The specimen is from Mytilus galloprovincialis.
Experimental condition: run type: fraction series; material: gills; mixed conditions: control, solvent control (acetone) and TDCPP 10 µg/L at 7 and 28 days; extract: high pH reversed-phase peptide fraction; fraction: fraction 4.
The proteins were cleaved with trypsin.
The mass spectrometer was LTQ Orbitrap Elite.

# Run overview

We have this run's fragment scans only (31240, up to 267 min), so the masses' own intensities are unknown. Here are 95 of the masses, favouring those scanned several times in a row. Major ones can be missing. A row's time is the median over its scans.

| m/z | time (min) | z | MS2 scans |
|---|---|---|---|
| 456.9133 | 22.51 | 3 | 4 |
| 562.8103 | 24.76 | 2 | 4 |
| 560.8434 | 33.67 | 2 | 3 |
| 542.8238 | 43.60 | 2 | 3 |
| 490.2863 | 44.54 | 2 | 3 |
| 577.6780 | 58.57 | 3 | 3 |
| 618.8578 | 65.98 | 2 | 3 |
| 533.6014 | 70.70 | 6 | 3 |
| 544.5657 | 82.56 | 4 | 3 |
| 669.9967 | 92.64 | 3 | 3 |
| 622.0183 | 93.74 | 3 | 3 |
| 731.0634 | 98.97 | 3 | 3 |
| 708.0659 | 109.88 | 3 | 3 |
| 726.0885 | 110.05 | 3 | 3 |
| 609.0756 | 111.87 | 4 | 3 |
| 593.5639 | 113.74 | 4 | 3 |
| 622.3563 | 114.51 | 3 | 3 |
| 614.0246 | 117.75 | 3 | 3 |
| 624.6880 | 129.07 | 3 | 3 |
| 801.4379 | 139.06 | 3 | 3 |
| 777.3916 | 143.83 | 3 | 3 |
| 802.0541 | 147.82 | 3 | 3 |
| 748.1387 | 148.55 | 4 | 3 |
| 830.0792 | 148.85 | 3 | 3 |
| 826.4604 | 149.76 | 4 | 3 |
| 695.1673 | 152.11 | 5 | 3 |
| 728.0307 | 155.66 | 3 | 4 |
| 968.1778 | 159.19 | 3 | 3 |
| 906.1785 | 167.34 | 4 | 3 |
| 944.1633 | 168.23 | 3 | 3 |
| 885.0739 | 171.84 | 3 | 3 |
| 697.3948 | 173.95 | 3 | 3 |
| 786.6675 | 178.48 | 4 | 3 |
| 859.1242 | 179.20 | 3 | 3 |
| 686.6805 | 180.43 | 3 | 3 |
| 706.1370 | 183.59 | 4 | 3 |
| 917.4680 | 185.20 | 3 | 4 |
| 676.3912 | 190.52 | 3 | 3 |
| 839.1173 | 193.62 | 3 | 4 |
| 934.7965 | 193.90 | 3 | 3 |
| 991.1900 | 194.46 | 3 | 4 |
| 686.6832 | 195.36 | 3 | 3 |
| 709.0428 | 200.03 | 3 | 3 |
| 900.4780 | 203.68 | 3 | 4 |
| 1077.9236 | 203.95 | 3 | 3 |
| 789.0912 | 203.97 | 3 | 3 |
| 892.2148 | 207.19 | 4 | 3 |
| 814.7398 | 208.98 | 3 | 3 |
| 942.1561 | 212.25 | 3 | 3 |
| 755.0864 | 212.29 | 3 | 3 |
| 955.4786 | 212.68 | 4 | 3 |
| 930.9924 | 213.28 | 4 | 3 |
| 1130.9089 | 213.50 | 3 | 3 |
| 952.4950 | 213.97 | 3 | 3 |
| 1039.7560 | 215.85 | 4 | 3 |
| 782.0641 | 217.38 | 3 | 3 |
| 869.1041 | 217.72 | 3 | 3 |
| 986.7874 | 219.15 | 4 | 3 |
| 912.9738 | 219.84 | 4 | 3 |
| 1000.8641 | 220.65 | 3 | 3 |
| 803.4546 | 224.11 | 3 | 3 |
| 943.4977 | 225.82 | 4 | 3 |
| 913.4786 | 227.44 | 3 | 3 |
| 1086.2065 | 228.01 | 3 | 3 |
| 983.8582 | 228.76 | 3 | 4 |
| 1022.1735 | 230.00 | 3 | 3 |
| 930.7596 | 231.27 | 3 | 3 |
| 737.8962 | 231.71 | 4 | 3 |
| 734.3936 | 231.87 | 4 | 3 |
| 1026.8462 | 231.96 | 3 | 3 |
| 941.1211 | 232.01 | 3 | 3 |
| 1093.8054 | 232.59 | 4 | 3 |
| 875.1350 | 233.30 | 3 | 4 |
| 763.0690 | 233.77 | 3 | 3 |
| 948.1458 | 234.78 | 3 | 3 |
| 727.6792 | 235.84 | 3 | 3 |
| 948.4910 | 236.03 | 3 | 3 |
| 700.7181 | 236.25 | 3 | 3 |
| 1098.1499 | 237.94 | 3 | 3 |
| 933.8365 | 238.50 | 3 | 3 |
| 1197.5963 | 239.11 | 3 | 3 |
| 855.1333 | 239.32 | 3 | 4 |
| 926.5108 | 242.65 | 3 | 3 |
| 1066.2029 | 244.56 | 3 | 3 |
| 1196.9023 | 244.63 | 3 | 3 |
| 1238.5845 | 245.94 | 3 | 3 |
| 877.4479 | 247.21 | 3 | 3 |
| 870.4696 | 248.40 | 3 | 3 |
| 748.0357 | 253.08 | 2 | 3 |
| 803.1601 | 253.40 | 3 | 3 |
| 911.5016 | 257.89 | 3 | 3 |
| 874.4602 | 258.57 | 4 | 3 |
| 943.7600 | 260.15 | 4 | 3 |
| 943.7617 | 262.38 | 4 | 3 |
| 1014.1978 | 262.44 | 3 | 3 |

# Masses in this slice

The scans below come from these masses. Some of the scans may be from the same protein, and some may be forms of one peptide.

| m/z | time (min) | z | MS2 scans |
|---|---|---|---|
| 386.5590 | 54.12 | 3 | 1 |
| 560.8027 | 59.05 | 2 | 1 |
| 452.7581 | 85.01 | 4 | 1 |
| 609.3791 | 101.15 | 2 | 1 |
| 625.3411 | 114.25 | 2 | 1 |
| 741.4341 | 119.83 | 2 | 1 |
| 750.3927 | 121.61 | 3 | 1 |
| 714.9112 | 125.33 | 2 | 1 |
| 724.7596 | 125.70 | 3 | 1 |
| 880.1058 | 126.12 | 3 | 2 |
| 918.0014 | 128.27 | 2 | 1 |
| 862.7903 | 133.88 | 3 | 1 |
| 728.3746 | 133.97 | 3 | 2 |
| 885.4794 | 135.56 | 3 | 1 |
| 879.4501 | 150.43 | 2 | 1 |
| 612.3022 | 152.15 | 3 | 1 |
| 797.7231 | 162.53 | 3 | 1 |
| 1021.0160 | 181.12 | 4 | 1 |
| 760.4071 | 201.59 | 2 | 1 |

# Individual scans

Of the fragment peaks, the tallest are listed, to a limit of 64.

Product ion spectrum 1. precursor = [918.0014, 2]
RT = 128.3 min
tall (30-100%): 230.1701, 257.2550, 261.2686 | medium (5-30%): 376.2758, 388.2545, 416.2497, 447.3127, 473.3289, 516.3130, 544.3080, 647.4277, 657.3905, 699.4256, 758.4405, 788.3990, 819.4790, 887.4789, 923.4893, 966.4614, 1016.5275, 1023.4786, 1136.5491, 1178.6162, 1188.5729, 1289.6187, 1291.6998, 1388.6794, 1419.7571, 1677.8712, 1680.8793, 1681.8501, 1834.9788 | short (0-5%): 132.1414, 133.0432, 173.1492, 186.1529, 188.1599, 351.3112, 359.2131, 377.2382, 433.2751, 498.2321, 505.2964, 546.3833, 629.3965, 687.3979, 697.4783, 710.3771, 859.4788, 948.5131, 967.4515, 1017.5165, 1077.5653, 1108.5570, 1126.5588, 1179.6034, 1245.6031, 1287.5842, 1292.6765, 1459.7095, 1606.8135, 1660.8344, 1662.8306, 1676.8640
Fragment matches: [(376.2758, "y(1)+"), (447.3127, "y(2)+"), (546.3833, "y(3)+"), (647.4277, "y(4)+"), (819.4790, "y(6)+"), (948.5131, "y(7)+"), (1077.5653, "y(8)+"), (1178.6162, "y(9)+"), (1291.6998, "y(10)+"), (1419.7571, "y(11)+"), (710.3771, "y(11)++"), (416.2497, "b(1)+"), (544.3080, "b(2)+"), (657.3905, "b(3)+"), (758.4405, "b(4)+"), (887.4789, "b(5)+"), (1016.5275, "b(6)+"), (1188.5729, "b(8)+"), (1289.6187, "b(9)+"), (1388.6794, "b(10)+"), (1459.7095, "b(11)+"), (388.2545, "a(1)+"), (516.3130, "a(2)+"), (629.3965, "a(3)+"), (230.1701, "whole tag")]
Plausible peptides:
- (tmt)-WQLTEEGDTVAK(tmt), 0.75

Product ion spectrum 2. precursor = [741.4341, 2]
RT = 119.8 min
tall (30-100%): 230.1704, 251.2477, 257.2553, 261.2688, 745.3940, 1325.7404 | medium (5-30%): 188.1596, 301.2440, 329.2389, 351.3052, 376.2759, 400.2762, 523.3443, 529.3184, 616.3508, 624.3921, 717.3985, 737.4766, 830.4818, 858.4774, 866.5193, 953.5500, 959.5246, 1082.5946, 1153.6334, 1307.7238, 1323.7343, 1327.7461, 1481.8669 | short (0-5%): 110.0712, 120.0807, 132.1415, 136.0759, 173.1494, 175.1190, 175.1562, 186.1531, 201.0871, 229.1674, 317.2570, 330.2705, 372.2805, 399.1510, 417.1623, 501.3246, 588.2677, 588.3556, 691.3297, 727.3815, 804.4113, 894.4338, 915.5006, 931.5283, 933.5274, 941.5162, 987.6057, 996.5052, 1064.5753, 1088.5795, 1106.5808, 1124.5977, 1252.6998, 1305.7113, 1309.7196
Fragment matches: [(376.2759, "y(1)+"), (523.3443, "y(2)+"), (624.3921, "y(3)+"), (737.4766, "y(4)+"), (866.5193, "y(5)+"), (953.5500, "y(6)+"), (1082.5946, "y(7)+"), (1153.6334, "y(8)+"), (329.2389, "b(1)+"), (400.2762, "b(2)+"), (529.3184, "b(3)+"), (616.3508, "b(4)+"), (745.3940, "b(5)+"), (858.4774, "b(6)+"), (959.5246, "b(7)+"), (1064.5753, "y(7)-H2O+"), (727.3815, "b(5)-H2O+"), (941.5162, "b(7)-H2O+"), (1088.5795, "b(8)-H2O+"), (301.2440, "a(1)+"), (372.2805, "a(2)+"), (501.3246, "a(3)+"), (588.3556, "a(4)+"), (717.3985, "a(5)+"), (830.4818, "a(6)+"), (931.5283, "a(7)+"), (1481.8669, "precursor+"), (417.1623, "internal-AESE"), (120.0807, "imm F"), (230.1704, "whole tag")]
Plausible peptides:
- (tmt)-VAESEITFK(tmt), 0.99

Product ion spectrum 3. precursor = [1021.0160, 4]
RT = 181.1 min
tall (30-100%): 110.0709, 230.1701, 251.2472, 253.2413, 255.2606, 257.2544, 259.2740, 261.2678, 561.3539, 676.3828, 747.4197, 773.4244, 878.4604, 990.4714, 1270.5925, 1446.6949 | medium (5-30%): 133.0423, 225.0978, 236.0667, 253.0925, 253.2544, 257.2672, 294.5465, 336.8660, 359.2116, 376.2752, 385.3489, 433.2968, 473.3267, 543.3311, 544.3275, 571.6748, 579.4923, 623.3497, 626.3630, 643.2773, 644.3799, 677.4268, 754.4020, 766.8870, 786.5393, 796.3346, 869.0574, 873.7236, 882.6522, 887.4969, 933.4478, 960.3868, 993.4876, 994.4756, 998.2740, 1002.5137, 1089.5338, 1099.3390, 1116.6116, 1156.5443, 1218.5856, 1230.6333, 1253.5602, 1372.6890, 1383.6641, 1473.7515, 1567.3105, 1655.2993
Fragment matches: [(376.2752, "y(1)+"), (433.2968, "y(2)+"), (561.3539, "y(3)+"), (676.3828, "y(4)+"), (747.4197, "y(5)+"), (878.4604, "y(6)+"), (993.4876, "y(7)+"), (1156.5443, "y(8)+"), (1270.5925, "y(9)+"), (1383.6641, "y(10)+"), (359.2116, "b(1)+"), (543.3311, "b(3)+"), (644.3799, "b(4)+"), (773.4244, "b(5)+"), (933.4478, "b(6)+"), (990.4714, "b(7)+"), (1089.5338, "b(8)+"), (1218.5856, "b(9)+"), (1446.6949, "b(11)+"), (544.3275, "y(3)-NH3+"), (1253.5602, "y(9)-NH3+"), (626.3630, "b(4)-H2O+"), (225.0978, "internal-DH-CO"), (253.0925, "internal-DH"), (110.0709, "imm H"), (133.0423, "imm C(cam)"), (230.1701, "whole tag")]
Plausible peptides:
- (tmt)-ELATEC(cam)GVELDEEK(tmt)TAVIDHLNYDMADQGK(tmt), 0.99

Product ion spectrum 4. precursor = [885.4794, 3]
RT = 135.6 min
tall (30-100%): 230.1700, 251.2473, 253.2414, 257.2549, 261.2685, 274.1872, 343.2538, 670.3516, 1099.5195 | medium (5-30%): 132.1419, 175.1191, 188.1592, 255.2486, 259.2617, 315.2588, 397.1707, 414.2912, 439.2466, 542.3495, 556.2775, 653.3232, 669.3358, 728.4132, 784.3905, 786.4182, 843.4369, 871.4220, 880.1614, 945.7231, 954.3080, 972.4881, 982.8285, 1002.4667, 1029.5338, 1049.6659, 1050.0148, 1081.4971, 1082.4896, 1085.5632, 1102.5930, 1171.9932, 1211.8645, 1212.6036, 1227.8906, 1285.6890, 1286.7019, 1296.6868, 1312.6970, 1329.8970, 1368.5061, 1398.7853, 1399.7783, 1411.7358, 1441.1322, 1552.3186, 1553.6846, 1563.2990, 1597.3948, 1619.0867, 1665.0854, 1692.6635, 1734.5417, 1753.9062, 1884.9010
Fragment matches: [(175.1191, "y(1)+"), (274.1872, "y(2)+"), (670.3516, "y(6)+"), (784.3905, "y(7)+"), (871.4220, "y(8)+"), (1002.4667, "y(9)+"), (1099.5195, "y(10)+"), (1212.6036, "y(11)+"), (343.2538, "b(1)+"), (414.2912, "b(2)+"), (542.3495, "b(3)+"), (728.4132, "b(5)+"), (843.4369, "b(6)+"), (972.4881, "b(7)+"), (1085.5632, "b(8)+"), (556.2775, "y(5)-NH3+"), (653.3232, "y(6)-NH3+"), (1082.4896, "y(10)-NH3+"), (315.2588, "a(1)+"), (397.1707, "internal-PPSD"), (230.1700, "whole tag")]
Plausible peptides:
- (tmt)-IAQADDELK(tmt)LPMSNPPSDVR, 0.99

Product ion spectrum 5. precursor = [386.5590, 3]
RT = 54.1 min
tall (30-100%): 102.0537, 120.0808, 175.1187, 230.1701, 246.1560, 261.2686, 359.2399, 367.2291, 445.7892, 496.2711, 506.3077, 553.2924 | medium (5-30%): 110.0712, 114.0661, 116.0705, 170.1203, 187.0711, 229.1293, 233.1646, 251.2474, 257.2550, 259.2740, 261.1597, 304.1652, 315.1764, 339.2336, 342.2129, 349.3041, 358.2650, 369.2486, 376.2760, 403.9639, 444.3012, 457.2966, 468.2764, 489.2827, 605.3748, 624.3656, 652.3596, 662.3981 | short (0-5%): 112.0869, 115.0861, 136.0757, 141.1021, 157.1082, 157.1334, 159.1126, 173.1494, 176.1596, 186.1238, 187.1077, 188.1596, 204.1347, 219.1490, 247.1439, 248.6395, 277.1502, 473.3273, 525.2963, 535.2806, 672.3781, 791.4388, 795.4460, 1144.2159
Fragment matches: [(175.1187, "y(1)+"), (246.1560, "y(2)+"), (359.2399, "y(3)+"), (506.3077, "y(4)+"), (605.3748, "y(5)+"), (662.3981, "y(6)+"), (791.4388, "y(7)+"), (367.2291, "b(1)+"), (496.2711, "b(2)+"), (248.6395, "b(2)++"), (553.2924, "b(3)+"), (277.1502, "b(3)++"), (652.3596, "b(4)+"), (157.1082, "y(1)-H2O+"), (229.1293, "y(2)-NH3+"), (342.2129, "y(3)-NH3+"), (489.2827, "y(4)-NH3+"), (535.2806, "b(3)-H2O+"), (339.2336, "a(1)+"), (468.2764, "a(2)+"), (525.2963, "a(3)+"), (624.3656, "a(4)+"), (187.0711, "internal-EG"), (219.1490, "internal-VF-CO"), (233.1646, "internal-FI-CO"), (247.1439, "internal-VF"), (261.1597, "internal-FI"), (304.1652, "internal-GVF"), (102.0537, "imm E"), (110.0712, "imm H"), (112.0869, "imm R-NH3"), (120.0808, "imm F"), (230.1701, "whole tag")]
Plausible peptides:
- (tmt)-HEGVFIAR, 0.99

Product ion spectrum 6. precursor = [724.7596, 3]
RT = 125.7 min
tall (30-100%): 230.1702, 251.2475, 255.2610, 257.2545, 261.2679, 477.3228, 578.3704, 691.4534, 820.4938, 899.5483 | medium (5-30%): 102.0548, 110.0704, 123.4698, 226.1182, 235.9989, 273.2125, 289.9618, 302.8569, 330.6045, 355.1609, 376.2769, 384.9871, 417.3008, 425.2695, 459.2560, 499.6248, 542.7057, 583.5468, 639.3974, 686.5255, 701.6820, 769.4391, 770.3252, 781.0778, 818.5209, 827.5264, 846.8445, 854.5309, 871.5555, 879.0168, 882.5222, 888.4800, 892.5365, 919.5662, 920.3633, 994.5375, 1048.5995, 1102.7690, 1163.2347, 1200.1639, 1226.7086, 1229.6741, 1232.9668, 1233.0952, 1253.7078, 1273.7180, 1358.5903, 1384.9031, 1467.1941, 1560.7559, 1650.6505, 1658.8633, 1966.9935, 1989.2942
Fragment matches: [(376.2769, "y(1)+"), (477.3228, "y(2)+"), (578.3704, "y(3)+"), (691.4534, "y(4)+"), (820.4938, "y(5)+"), (919.5662, "y(6)+"), (1048.5995, "y(7)+"), (1273.7180, "y(9)+"), (899.5483, "b(6)+"), (1253.7078, "b(9)+"), (769.4391, "b(5)-NH3+"), (882.5222, "b(6)-NH3+"), (273.2125, "a(1)+"), (871.5555, "a(6)+"), (355.1609, "internal-PQE"), (102.0548, "imm E"), (230.1702, "whole tag")]
Plausible peptides:
- (tmt)-ALRDTLPQEVELTTK(tmt), 0.99

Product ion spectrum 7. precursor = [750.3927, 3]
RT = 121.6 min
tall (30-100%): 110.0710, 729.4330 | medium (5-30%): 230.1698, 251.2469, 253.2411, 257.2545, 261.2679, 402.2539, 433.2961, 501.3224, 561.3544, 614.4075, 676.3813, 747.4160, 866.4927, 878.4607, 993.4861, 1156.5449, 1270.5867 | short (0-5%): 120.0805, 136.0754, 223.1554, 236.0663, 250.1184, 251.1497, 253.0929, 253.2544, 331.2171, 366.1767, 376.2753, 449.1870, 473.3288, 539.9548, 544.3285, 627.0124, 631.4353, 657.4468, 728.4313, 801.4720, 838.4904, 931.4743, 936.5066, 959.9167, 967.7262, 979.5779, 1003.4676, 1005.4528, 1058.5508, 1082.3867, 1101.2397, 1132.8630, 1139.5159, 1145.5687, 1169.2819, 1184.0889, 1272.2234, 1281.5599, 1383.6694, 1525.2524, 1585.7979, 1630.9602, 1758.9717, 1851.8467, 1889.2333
Relative to scan 3, the neutral mass is about 1831.88 Da lighter. The peaks in common include that scan's y(3)+, y(4)+, y(5)+, y(6)+, y(7)+, y(8)+, y(9)+ and y(10)+.
Fragment matches: [(376.2753, "y(1)+"), (433.2961, "y(2)+"), (561.3544, "y(3)+"), (676.3813, "y(4)+"), (747.4160, "y(5)+"), (878.4607, "y(6)+"), (993.4861, "y(7)+"), (1156.5449, "y(8)+"), (1270.5867, "y(9)+"), (1383.6694, "y(10)+"), (331.2171, "b(1)+"), (402.2539, "b(2)+"), (501.3224, "b(3)+"), (614.4075, "b(4)+"), (729.4330, "b(5)+"), (866.4927, "b(6)+"), (979.5779, "b(7)+"), (544.3285, "y(3)-NH3+"), (1139.5159, "y(8)-NH3+"), (473.3288, "a(3)+"), (223.1554, "internal-HL-CO"), (251.1497, "internal-HL"), (253.0929, "internal-DH"), (366.1767, "internal-IDH"), (110.0710, "imm H"), (136.0754, "imm Y"), (230.1698, "whole tag")]
Plausible peptides:
- (tmt)-TAVIDHLNYDMADQGK(tmt), 0.99

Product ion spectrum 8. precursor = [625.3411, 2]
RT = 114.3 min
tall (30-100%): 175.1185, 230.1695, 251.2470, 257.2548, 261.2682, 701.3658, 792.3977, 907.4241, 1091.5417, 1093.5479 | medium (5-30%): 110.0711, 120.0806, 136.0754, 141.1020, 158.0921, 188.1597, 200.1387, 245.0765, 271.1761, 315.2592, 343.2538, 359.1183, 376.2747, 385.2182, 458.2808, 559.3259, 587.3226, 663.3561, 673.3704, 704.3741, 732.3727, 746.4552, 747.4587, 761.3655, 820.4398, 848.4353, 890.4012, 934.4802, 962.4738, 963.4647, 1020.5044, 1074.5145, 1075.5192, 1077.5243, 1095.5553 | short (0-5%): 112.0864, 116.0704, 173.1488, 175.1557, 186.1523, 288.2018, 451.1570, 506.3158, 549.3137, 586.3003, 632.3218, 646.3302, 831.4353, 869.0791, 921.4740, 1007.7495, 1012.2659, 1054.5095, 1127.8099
Fragment matches: [(175.1185, "y(1)+"), (288.2018, "y(2)+"), (549.3137, "y(4)+"), (663.3561, "y(5)+"), (792.3977, "y(6)+"), (907.4241, "y(7)+"), (343.2538, "b(1)+"), (458.2808, "b(2)+"), (587.3226, "b(3)+"), (701.3658, "b(4)+"), (848.4353, "b(5)+"), (962.4738, "b(6)+"), (158.0921, "y(1)-NH3+"), (271.1761, "y(2)-NH3+"), (385.2182, "y(3)-NH3+"), (646.3302, "y(5)-NH3+"), (890.4012, "y(7)-NH3+"), (315.2592, "a(1)+"), (559.3259, "a(3)+"), (673.3704, "a(4)+"), (820.4398, "a(5)+"), (934.4802, "a(6)+"), (359.1183, "internal-DEN"), (112.0864, "imm R-NH3"), (120.0806, "imm F"), (230.1695, "whole tag")]
Plausible peptides:
- (tmt)-IDENFNLR, 0.99

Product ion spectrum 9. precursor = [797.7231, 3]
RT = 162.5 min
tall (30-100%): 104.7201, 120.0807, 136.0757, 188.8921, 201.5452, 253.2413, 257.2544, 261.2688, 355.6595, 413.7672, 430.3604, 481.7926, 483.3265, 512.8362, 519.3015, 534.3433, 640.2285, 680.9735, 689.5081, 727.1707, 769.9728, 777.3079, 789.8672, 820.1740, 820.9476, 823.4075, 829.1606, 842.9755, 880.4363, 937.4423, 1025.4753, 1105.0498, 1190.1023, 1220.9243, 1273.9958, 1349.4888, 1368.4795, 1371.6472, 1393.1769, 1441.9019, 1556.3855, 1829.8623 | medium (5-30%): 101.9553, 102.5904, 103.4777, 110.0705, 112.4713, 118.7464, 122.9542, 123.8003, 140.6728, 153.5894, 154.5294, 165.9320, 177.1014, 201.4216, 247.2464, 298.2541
Fragment matches: [(534.3433, "y(3)+"), (880.4363, "y(6)+"), (823.4075, "b(5)+"), (937.4423, "b(6)+"), (120.0807, "imm F")]
Plausible peptides:
- (tmt)-TTEFDNFLDQAGC(cam)ETGK(tmt), 0.40

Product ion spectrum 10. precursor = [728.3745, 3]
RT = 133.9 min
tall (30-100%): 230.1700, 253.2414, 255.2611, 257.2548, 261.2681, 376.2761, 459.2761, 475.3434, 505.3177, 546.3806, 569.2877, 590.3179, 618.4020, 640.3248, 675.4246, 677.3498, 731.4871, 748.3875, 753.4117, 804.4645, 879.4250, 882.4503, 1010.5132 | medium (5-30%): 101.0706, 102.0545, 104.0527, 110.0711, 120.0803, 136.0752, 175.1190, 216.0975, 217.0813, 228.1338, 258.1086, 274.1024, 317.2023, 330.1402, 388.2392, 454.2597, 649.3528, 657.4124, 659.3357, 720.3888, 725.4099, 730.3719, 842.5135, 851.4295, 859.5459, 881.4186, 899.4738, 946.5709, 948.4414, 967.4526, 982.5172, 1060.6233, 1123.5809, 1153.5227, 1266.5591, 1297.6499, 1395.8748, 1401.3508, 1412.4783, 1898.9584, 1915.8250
Fragment matches: [(376.2761, "y(1)+"), (475.3434, "y(2)+"), (546.3806, "y(3)+"), (675.4246, "y(4)+"), (804.4645, "y(5)+"), (317.2023, "b(1)+"), (388.2392, "b(2)+"), (459.2761, "b(3)+"), (590.3179, "b(4)+"), (677.3498, "b(5)+"), (748.3875, "b(6)+"), (879.4250, "b(7)+"), (1266.5591, "b(11)+"), (657.4124, "y(4)-H2O+"), (659.3357, "b(5)-H2O+"), (730.3719, "b(6)-H2O+"), (948.4414, "b(8)-H2O+"), (649.3528, "a(5)+"), (720.3888, "a(6)+"), (851.4295, "a(7)+"), (274.1024, "internal-SEG"), (102.0545, "imm E"), (104.0527, "imm M"), (230.1700, "whole tag")]
Plausible peptides:
- (tmt)-SAAMSAMSEGNLEEAVK(tmt), 0.99

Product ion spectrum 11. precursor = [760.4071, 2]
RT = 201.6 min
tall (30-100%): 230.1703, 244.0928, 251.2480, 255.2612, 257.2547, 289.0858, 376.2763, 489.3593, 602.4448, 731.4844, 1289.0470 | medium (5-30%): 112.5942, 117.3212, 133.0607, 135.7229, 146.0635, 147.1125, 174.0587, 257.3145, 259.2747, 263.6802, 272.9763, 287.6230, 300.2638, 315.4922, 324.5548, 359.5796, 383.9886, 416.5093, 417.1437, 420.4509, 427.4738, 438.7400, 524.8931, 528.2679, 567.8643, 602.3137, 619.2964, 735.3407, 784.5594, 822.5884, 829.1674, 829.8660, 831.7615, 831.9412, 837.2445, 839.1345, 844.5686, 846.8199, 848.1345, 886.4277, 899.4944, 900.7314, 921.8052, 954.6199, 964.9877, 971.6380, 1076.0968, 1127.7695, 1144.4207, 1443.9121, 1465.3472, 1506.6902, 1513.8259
Fragment matches: [(376.2763, "y(1)+"), (489.3593, "y(2)+"), (602.4448, "y(3)+"), (731.4844, "y(4)+"), (844.5686, "y(5)+"), (174.0587, "b(1)+"), (289.0858, "b(2)+"), (417.1437, "b(3)+"), (954.6199, "y(6)-H2O+"), (146.0635, "a(1)+"), (230.1703, "whole tag")]
Plausible peptides:
- (ac)-MDQMQLELLK(tmt), 0.98

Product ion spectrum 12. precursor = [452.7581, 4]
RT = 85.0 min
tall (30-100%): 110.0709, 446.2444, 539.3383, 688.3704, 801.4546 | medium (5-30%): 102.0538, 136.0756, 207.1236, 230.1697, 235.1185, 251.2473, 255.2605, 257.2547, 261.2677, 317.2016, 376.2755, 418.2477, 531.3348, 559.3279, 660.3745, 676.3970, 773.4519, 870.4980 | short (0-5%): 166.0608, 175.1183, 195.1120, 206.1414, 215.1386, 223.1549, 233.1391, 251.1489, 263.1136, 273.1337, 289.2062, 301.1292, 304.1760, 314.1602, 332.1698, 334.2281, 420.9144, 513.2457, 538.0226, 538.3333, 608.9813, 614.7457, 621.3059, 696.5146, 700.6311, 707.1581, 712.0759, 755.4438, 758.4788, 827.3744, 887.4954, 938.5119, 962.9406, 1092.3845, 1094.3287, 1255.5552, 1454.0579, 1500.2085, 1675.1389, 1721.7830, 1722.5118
Fragment matches: [(376.2755, "y(1)+"), (539.3383, "y(2)+"), (676.3970, "y(3)+"), (773.4519, "y(4)+"), (870.4980, "y(5)+"), (317.2016, "b(1)+"), (446.2444, "b(2)+"), (559.3279, "b(3)+"), (688.3704, "b(4)+"), (801.4546, "b(5)+"), (938.5119, "b(6)+"), (755.4438, "y(4)-H2O+"), (289.2062, "a(1)+"), (418.2477, "a(2)+"), (531.3348, "a(3)+"), (660.3745, "a(4)+"), (195.1120, "internal-PP"), (207.1236, "internal-HP-CO"), (223.1549, "internal-LH-CO"), (235.1185, "internal-HP"), (251.1489, "internal-LH"), (273.1337, "internal-HY-CO"), (301.1292, "internal-HY"), (332.1698, "internal-HPP"), (102.0538, "imm E"), (110.0709, "imm H"), (136.0756, "imm Y"), (230.1697, "whole tag")]
Plausible peptides:
- (tmt)-SELELHPPHYK(tmt), 0.99

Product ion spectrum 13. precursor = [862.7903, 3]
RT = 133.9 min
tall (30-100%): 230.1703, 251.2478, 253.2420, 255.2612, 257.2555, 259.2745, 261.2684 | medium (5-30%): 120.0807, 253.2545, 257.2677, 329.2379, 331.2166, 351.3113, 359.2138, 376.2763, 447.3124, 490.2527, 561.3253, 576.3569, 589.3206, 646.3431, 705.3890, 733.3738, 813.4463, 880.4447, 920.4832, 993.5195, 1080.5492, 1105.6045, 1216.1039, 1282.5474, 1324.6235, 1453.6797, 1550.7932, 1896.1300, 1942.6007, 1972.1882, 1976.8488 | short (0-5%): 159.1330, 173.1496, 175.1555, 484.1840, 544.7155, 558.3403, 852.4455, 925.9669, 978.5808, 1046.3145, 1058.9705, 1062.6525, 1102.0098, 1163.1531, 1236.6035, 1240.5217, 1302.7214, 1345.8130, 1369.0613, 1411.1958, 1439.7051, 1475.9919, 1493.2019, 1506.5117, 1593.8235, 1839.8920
Fragment matches: [(376.2763, "y(1)+"), (447.3124, "y(2)+"), (576.3569, "y(3)+"), (705.3890, "y(4)+"), (1062.6525, "y(5)+"), (1593.8235, "y(10)+"), (359.2138, "b(1)+"), (490.2527, "b(2)+"), (589.3206, "b(3)+"), (646.3431, "b(4)+"), (733.3738, "b(5)+"), (880.4447, "b(6)+"), (993.5195, "b(7)+"), (1080.5492, "b(8)+"), (1324.6235, "b(10)+"), (1453.6797, "b(11)+"), (558.3403, "y(3)-H2O+"), (331.2166, "a(1)+"), (561.3253, "a(3)+"), (852.4455, "a(6)+"), (120.0807, "imm F"), (230.1703, "whole tag")]
Plausible peptides:
- (tmt)-EMVGSFLSEDEAK(tmt)EEAK(tmt), 0.99

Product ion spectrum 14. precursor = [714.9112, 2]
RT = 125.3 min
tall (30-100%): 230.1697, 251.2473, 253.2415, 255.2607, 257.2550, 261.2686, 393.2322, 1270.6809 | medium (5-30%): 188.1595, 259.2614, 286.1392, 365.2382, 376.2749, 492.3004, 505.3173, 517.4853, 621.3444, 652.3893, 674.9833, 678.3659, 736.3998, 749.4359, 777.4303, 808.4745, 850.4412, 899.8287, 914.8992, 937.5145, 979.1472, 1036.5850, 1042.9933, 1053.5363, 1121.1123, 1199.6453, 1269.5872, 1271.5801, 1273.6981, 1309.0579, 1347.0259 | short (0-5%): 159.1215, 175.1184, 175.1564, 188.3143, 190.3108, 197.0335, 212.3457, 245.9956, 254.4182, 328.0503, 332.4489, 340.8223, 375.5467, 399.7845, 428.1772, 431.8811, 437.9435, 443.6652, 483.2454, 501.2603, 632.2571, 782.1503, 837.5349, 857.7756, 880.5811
Fragment matches: [(376.2749, "y(1)+"), (505.3173, "y(2)+"), (652.3893, "y(3)+"), (808.4745, "y(5)+"), (937.5145, "y(6)+"), (1036.5850, "y(7)+"), (393.2322, "b(1)+"), (492.3004, "b(2)+"), (621.3444, "b(3)+"), (678.3659, "b(4)+"), (777.4303, "b(5)+"), (1053.5363, "b(7)+"), (365.2382, "a(1)+"), (749.4359, "a(5)+"), (286.1392, "internal-VEG"), (230.1697, "whole tag")]
Plausible peptides:
- (tmt)-YVEGVFEK(tmt), 0.99

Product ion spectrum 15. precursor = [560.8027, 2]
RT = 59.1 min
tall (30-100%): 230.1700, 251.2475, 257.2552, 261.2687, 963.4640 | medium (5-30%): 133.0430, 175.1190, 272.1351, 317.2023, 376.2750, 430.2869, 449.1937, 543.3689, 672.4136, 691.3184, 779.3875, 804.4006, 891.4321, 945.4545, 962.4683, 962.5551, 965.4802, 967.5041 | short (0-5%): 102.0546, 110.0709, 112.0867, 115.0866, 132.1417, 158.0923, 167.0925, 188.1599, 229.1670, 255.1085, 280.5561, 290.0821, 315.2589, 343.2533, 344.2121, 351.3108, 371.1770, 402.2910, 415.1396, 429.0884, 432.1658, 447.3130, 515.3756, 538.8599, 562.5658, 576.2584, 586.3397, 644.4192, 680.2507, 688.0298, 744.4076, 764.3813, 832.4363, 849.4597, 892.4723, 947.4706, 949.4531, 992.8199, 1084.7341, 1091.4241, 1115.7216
Fragment matches: [(175.1190, "y(1)+"), (449.1937, "y(3)+"), (691.3184, "y(5)+"), (804.4006, "y(6)+"), (317.2023, "b(1)+"), (430.2869, "b(2)+"), (543.3689, "b(3)+"), (672.4136, "b(4)+"), (832.4363, "b(5)+"), (158.0923, "y(1)-NH3+"), (272.1351, "y(2)-NH3+"), (432.1658, "y(3)-NH3+"), (402.2910, "a(2)+"), (515.3756, "a(3)+"), (644.4192, "a(4)+"), (102.0546, "imm E"), (112.0867, "imm R-NH3"), (133.0430, "imm C(cam)"), (230.1700, "whole tag")]
Plausible peptides:
- (tmt)-SIIEC(cam)NR, 0.99

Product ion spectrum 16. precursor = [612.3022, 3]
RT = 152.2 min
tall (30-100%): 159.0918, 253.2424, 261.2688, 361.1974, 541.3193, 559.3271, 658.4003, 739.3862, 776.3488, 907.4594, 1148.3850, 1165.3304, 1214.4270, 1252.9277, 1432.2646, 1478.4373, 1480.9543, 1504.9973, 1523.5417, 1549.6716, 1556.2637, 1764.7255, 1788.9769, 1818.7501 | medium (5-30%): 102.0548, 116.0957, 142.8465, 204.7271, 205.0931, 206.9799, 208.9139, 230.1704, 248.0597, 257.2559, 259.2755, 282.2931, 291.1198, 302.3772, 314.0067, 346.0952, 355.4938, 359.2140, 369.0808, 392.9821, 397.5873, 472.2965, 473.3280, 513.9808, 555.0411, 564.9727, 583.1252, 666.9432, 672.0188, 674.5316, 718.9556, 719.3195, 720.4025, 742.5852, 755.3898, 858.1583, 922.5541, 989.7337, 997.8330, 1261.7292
Fragment matches: [(361.1974, "y(2)+"), (719.3195, "y(5)+"), (776.3488, "y(6)+"), (359.2140, "b(1)+"), (472.2965, "b(2)+"), (559.3271, "b(3)+"), (658.4003, "b(4)+"), (541.3193, "b(3)-H2O+"), (102.0548, "imm E"), (159.0918, "imm W"), (230.1704, "whole tag")]
Plausible peptides:
- (tmt)-ELSVTN(deam)GQGWGDWR, 0.85

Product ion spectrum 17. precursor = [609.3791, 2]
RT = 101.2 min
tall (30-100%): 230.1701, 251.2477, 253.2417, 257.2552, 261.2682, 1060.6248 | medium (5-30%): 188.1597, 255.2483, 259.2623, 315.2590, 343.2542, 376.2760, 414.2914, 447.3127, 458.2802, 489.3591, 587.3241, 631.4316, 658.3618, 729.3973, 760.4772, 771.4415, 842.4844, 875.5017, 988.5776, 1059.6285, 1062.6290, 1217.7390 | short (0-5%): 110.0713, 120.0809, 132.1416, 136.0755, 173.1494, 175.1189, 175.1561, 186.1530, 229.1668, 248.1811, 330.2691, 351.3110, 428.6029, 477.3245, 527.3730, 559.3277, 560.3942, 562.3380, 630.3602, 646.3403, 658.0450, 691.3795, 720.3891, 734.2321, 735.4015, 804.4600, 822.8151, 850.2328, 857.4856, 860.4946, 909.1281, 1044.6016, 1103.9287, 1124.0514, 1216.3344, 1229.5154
Fragment matches: [(376.2760, "y(1)+"), (489.3591, "y(2)+"), (560.3942, "y(3)+"), (631.4316, "y(4)+"), (760.4772, "y(5)+"), (875.5017, "y(6)+"), (343.2542, "b(1)+"), (458.2802, "b(2)+"), (587.3241, "b(3)+"), (658.3618, "b(4)+"), (729.3973, "b(5)+"), (842.4844, "b(6)+"), (857.4856, "y(6)-H2O+"), (315.2590, "a(1)+"), (559.3277, "a(3)+"), (230.1701, "whole tag")]
Plausible peptides:
- (tmt)-LDEAAIK(tmt), 0.45
- (tmt)-IDEAAIK(tmt), 0.45
Mass alone cannot separate the I and L versions.

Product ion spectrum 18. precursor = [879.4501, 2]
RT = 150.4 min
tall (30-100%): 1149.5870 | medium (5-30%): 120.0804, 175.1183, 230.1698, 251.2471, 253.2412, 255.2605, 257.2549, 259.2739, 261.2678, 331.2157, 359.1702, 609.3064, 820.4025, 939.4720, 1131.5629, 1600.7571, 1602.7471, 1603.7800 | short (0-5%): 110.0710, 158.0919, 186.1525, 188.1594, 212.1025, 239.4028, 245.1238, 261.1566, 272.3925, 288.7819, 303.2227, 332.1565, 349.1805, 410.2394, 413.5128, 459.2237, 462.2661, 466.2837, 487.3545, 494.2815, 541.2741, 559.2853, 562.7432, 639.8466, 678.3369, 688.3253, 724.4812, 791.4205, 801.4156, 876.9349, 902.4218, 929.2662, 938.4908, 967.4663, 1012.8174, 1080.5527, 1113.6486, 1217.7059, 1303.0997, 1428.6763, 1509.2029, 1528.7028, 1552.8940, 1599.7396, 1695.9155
Fragment matches: [(175.1183, "y(1)+"), (349.1805, "y(3)+"), (462.2661, "y(4)+"), (678.3369, "y(6)+"), (791.4205, "y(7)+"), (938.4908, "y(8)+"), (1149.5870, "y(10)+"), (331.2157, "b(1)+"), (494.2815, "b(2)+"), (609.3064, "b(3)+"), (820.4025, "b(5)+"), (967.4663, "b(6)+"), (1080.5527, "b(7)+"), (158.0919, "y(1)-NH3+"), (245.1238, "y(2)-NH3+"), (332.1565, "y(3)-NH3+"), (1131.5629, "y(10)-H2O+"), (303.2227, "a(1)+"), (466.2837, "a(2)+"), (939.4720, "a(6)+"), (212.1025, "internal-PN"), (261.1566, "internal-FI"), (359.1702, "internal-PNF"), (559.2853, "internal-PNFIS"), (688.3253, "internal-PNFISE"), (120.0804, "imm F"), (230.1698, "whole tag")]
Plausible peptides:
- (tmt)-TYDPNFISEISSR, 0.99

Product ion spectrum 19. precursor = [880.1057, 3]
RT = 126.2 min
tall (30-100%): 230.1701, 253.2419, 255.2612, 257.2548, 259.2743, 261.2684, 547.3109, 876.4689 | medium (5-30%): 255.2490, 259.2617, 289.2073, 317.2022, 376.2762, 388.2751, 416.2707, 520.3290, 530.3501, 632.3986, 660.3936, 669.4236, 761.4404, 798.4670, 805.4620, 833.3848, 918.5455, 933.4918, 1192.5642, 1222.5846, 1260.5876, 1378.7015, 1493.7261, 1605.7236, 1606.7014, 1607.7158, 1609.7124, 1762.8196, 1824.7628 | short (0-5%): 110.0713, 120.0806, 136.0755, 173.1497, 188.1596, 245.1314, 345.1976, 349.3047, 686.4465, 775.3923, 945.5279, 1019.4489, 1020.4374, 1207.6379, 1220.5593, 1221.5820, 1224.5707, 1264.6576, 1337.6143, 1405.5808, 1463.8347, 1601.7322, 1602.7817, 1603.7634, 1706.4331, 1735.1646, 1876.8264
Fragment matches: [(376.2762, "y(1)+"), (530.3501, "y(3)+"), (686.4465, "y(4)+"), (1207.6379, "y(8)+"), (1264.6576, "y(9)+"), (1378.7015, "y(10)+"), (1493.7261, "y(11)+"), (1762.8196, "y(14)+"), (317.2022, "b(1)+"), (416.2707, "b(2)+"), (547.3109, "b(3)+"), (660.3936, "b(4)+"), (761.4404, "b(5)+"), (876.4689, "b(6)+"), (933.4918, "b(7)+"), (1260.5876, "b(10)+"), (669.4236, "y(4)-NH3+"), (798.4670, "y(5)-NH3+"), (945.5279, "y(6)-NH3+"), (289.2073, "a(1)+"), (388.2751, "a(2)+"), (632.3986, "a(4)+"), (120.0806, "imm F"), (230.1701, "whole tag")]
Plausible peptides:
- (tmt)-SVMITDGPDDNGNMFERPGK(tmt), 0.99

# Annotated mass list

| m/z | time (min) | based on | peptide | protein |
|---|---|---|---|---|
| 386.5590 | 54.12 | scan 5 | (tmt)-HEGVFIAR | rRNA 2'-O-methyltransferase fibrillarin (A0A8B6ENU1) |
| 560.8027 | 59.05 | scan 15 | (tmt)-SIIEC(cam)NR | BTB/POZ domain-containing protein 3/6 (A0A8B6BUM8) |
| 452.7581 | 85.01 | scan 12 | (tmt)-SELELHPPHYK(tmt) | Cytochrome c domain-containing protein (A0A8B6FTB7) |
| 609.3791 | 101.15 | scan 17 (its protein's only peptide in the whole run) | (tmt)-LDEAAIK(tmt) (I or L uncertain) | Lon protease homolog (A0A8B6EFJ1) (rests on one peptide) |
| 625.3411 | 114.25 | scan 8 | (tmt)-IDENFNLR | MAGUK p55 subfamily member 6 (A0A8B6DCW7) |
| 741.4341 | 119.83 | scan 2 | (tmt)-VAESEITFK(tmt) | MAGUK p55 subfamily member 6 (A0A8B6DCW7) |
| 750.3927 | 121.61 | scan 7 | (tmt)-TAVIDHLNYDMADQGK(tmt) | Dolichyl-diphosphooligosaccharide--protein glycosyltransferase 48 kDa subunit (A0A8B6EYM9) |
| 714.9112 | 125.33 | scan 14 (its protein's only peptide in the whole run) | (tmt)-YVEGVFEK(tmt) | mitogen-activated protein kinase kinase (A0A0C5PIY5) (rests on one peptide) |
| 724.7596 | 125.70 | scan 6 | (tmt)-ALRDTLPQEVELTTK(tmt) | Uncharacterized protein (A0A8B6FF49) |
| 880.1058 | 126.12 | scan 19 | (tmt)-SVMITDGPDDNGNMFERPGK(tmt) | Cytochrome c domain-containing protein (A0A8B6FTB7) |
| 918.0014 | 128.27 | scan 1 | (tmt)-WQLTEEGDTVAK(tmt) (uncertain) | - |
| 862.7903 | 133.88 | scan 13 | (tmt)-EMVGSFLSEDEAK(tmt)EEAK(tmt) | Cytochrome c domain-containing protein (A0A8B6FTB7) |
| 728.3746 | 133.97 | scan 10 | (tmt)-SAAMSAMSEGNLEEAVK(tmt) | Suppressor of tumorigenicity protein 13 (A0A8B6DGK3) |
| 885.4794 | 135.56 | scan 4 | (tmt)-IAQADDELK(tmt)LPMSNPPSDVR | MAGUK p55 subfamily member 6 (A0A8B6DCW7) |
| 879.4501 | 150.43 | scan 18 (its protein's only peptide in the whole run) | (tmt)-TYDPNFISEISSR | E3 ubiquitin-protein ligase (A0A8B6BQ36) (rests on one peptide) |
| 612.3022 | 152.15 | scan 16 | (tmt)-ELSVTN(deam)GQGWGDWR | Vitelline membrane outer layer 1-like protein (A0A8B6E1P9) |
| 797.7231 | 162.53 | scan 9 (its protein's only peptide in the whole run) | (tmt)-TTEFDNFLDQAGC(cam)ETGK(tmt) (only a guess) | Cysteine and histidine-rich domain-containing protein 1 (A0A8B6FNY2), if the peptide is right (rests on one peptide) |
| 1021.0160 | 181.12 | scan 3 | (tmt)-ELATEC(cam)GVELDEEK(tmt)TAVIDHLNYDMADQGK(tmt) | Dolichyl-diphosphooligosaccharide--protein glycosyltransferase 48 kDa subunit (A0A8B6EYM9) |
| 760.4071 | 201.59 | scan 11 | (ac)-MDQMQLELLK(tmt) | Suppressor of tumorigenicity protein 13 (A0A8B6DGK3) |

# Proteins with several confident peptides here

- Scans 2, 4 and 8: 3 peptides of MAGUK p55 subfamily member 6 (MGAL_10B005294, A0A8B6DCW7). These scans cover residues 52-71, 163-170 and 212-220 of its 569 residues.
- Scans 3 and 7: 2 peptides of Dolichyl-diphosphooligosaccharide--protein glycosyltransferase 48 kDa subunit (MGAL_10B064846, A0A8B6EYM9). These scans cover residues 120-149 of its 447 residues.
- Scans 10 and 11: 2 peptides of Suppressor of tumorigenicity protein 13 (MGAL_10B089954, A0A8B6DGK3). These scans cover residues 1-10 and 120-136 of its 416 residues.
- Scans 12, 13 and 19: 3 peptides of Cytochrome c domain-containing protein (MGAL_10B032377, A0A8B6FTB7). These scans cover residues 65-75 and 114-150 of its 345 residues.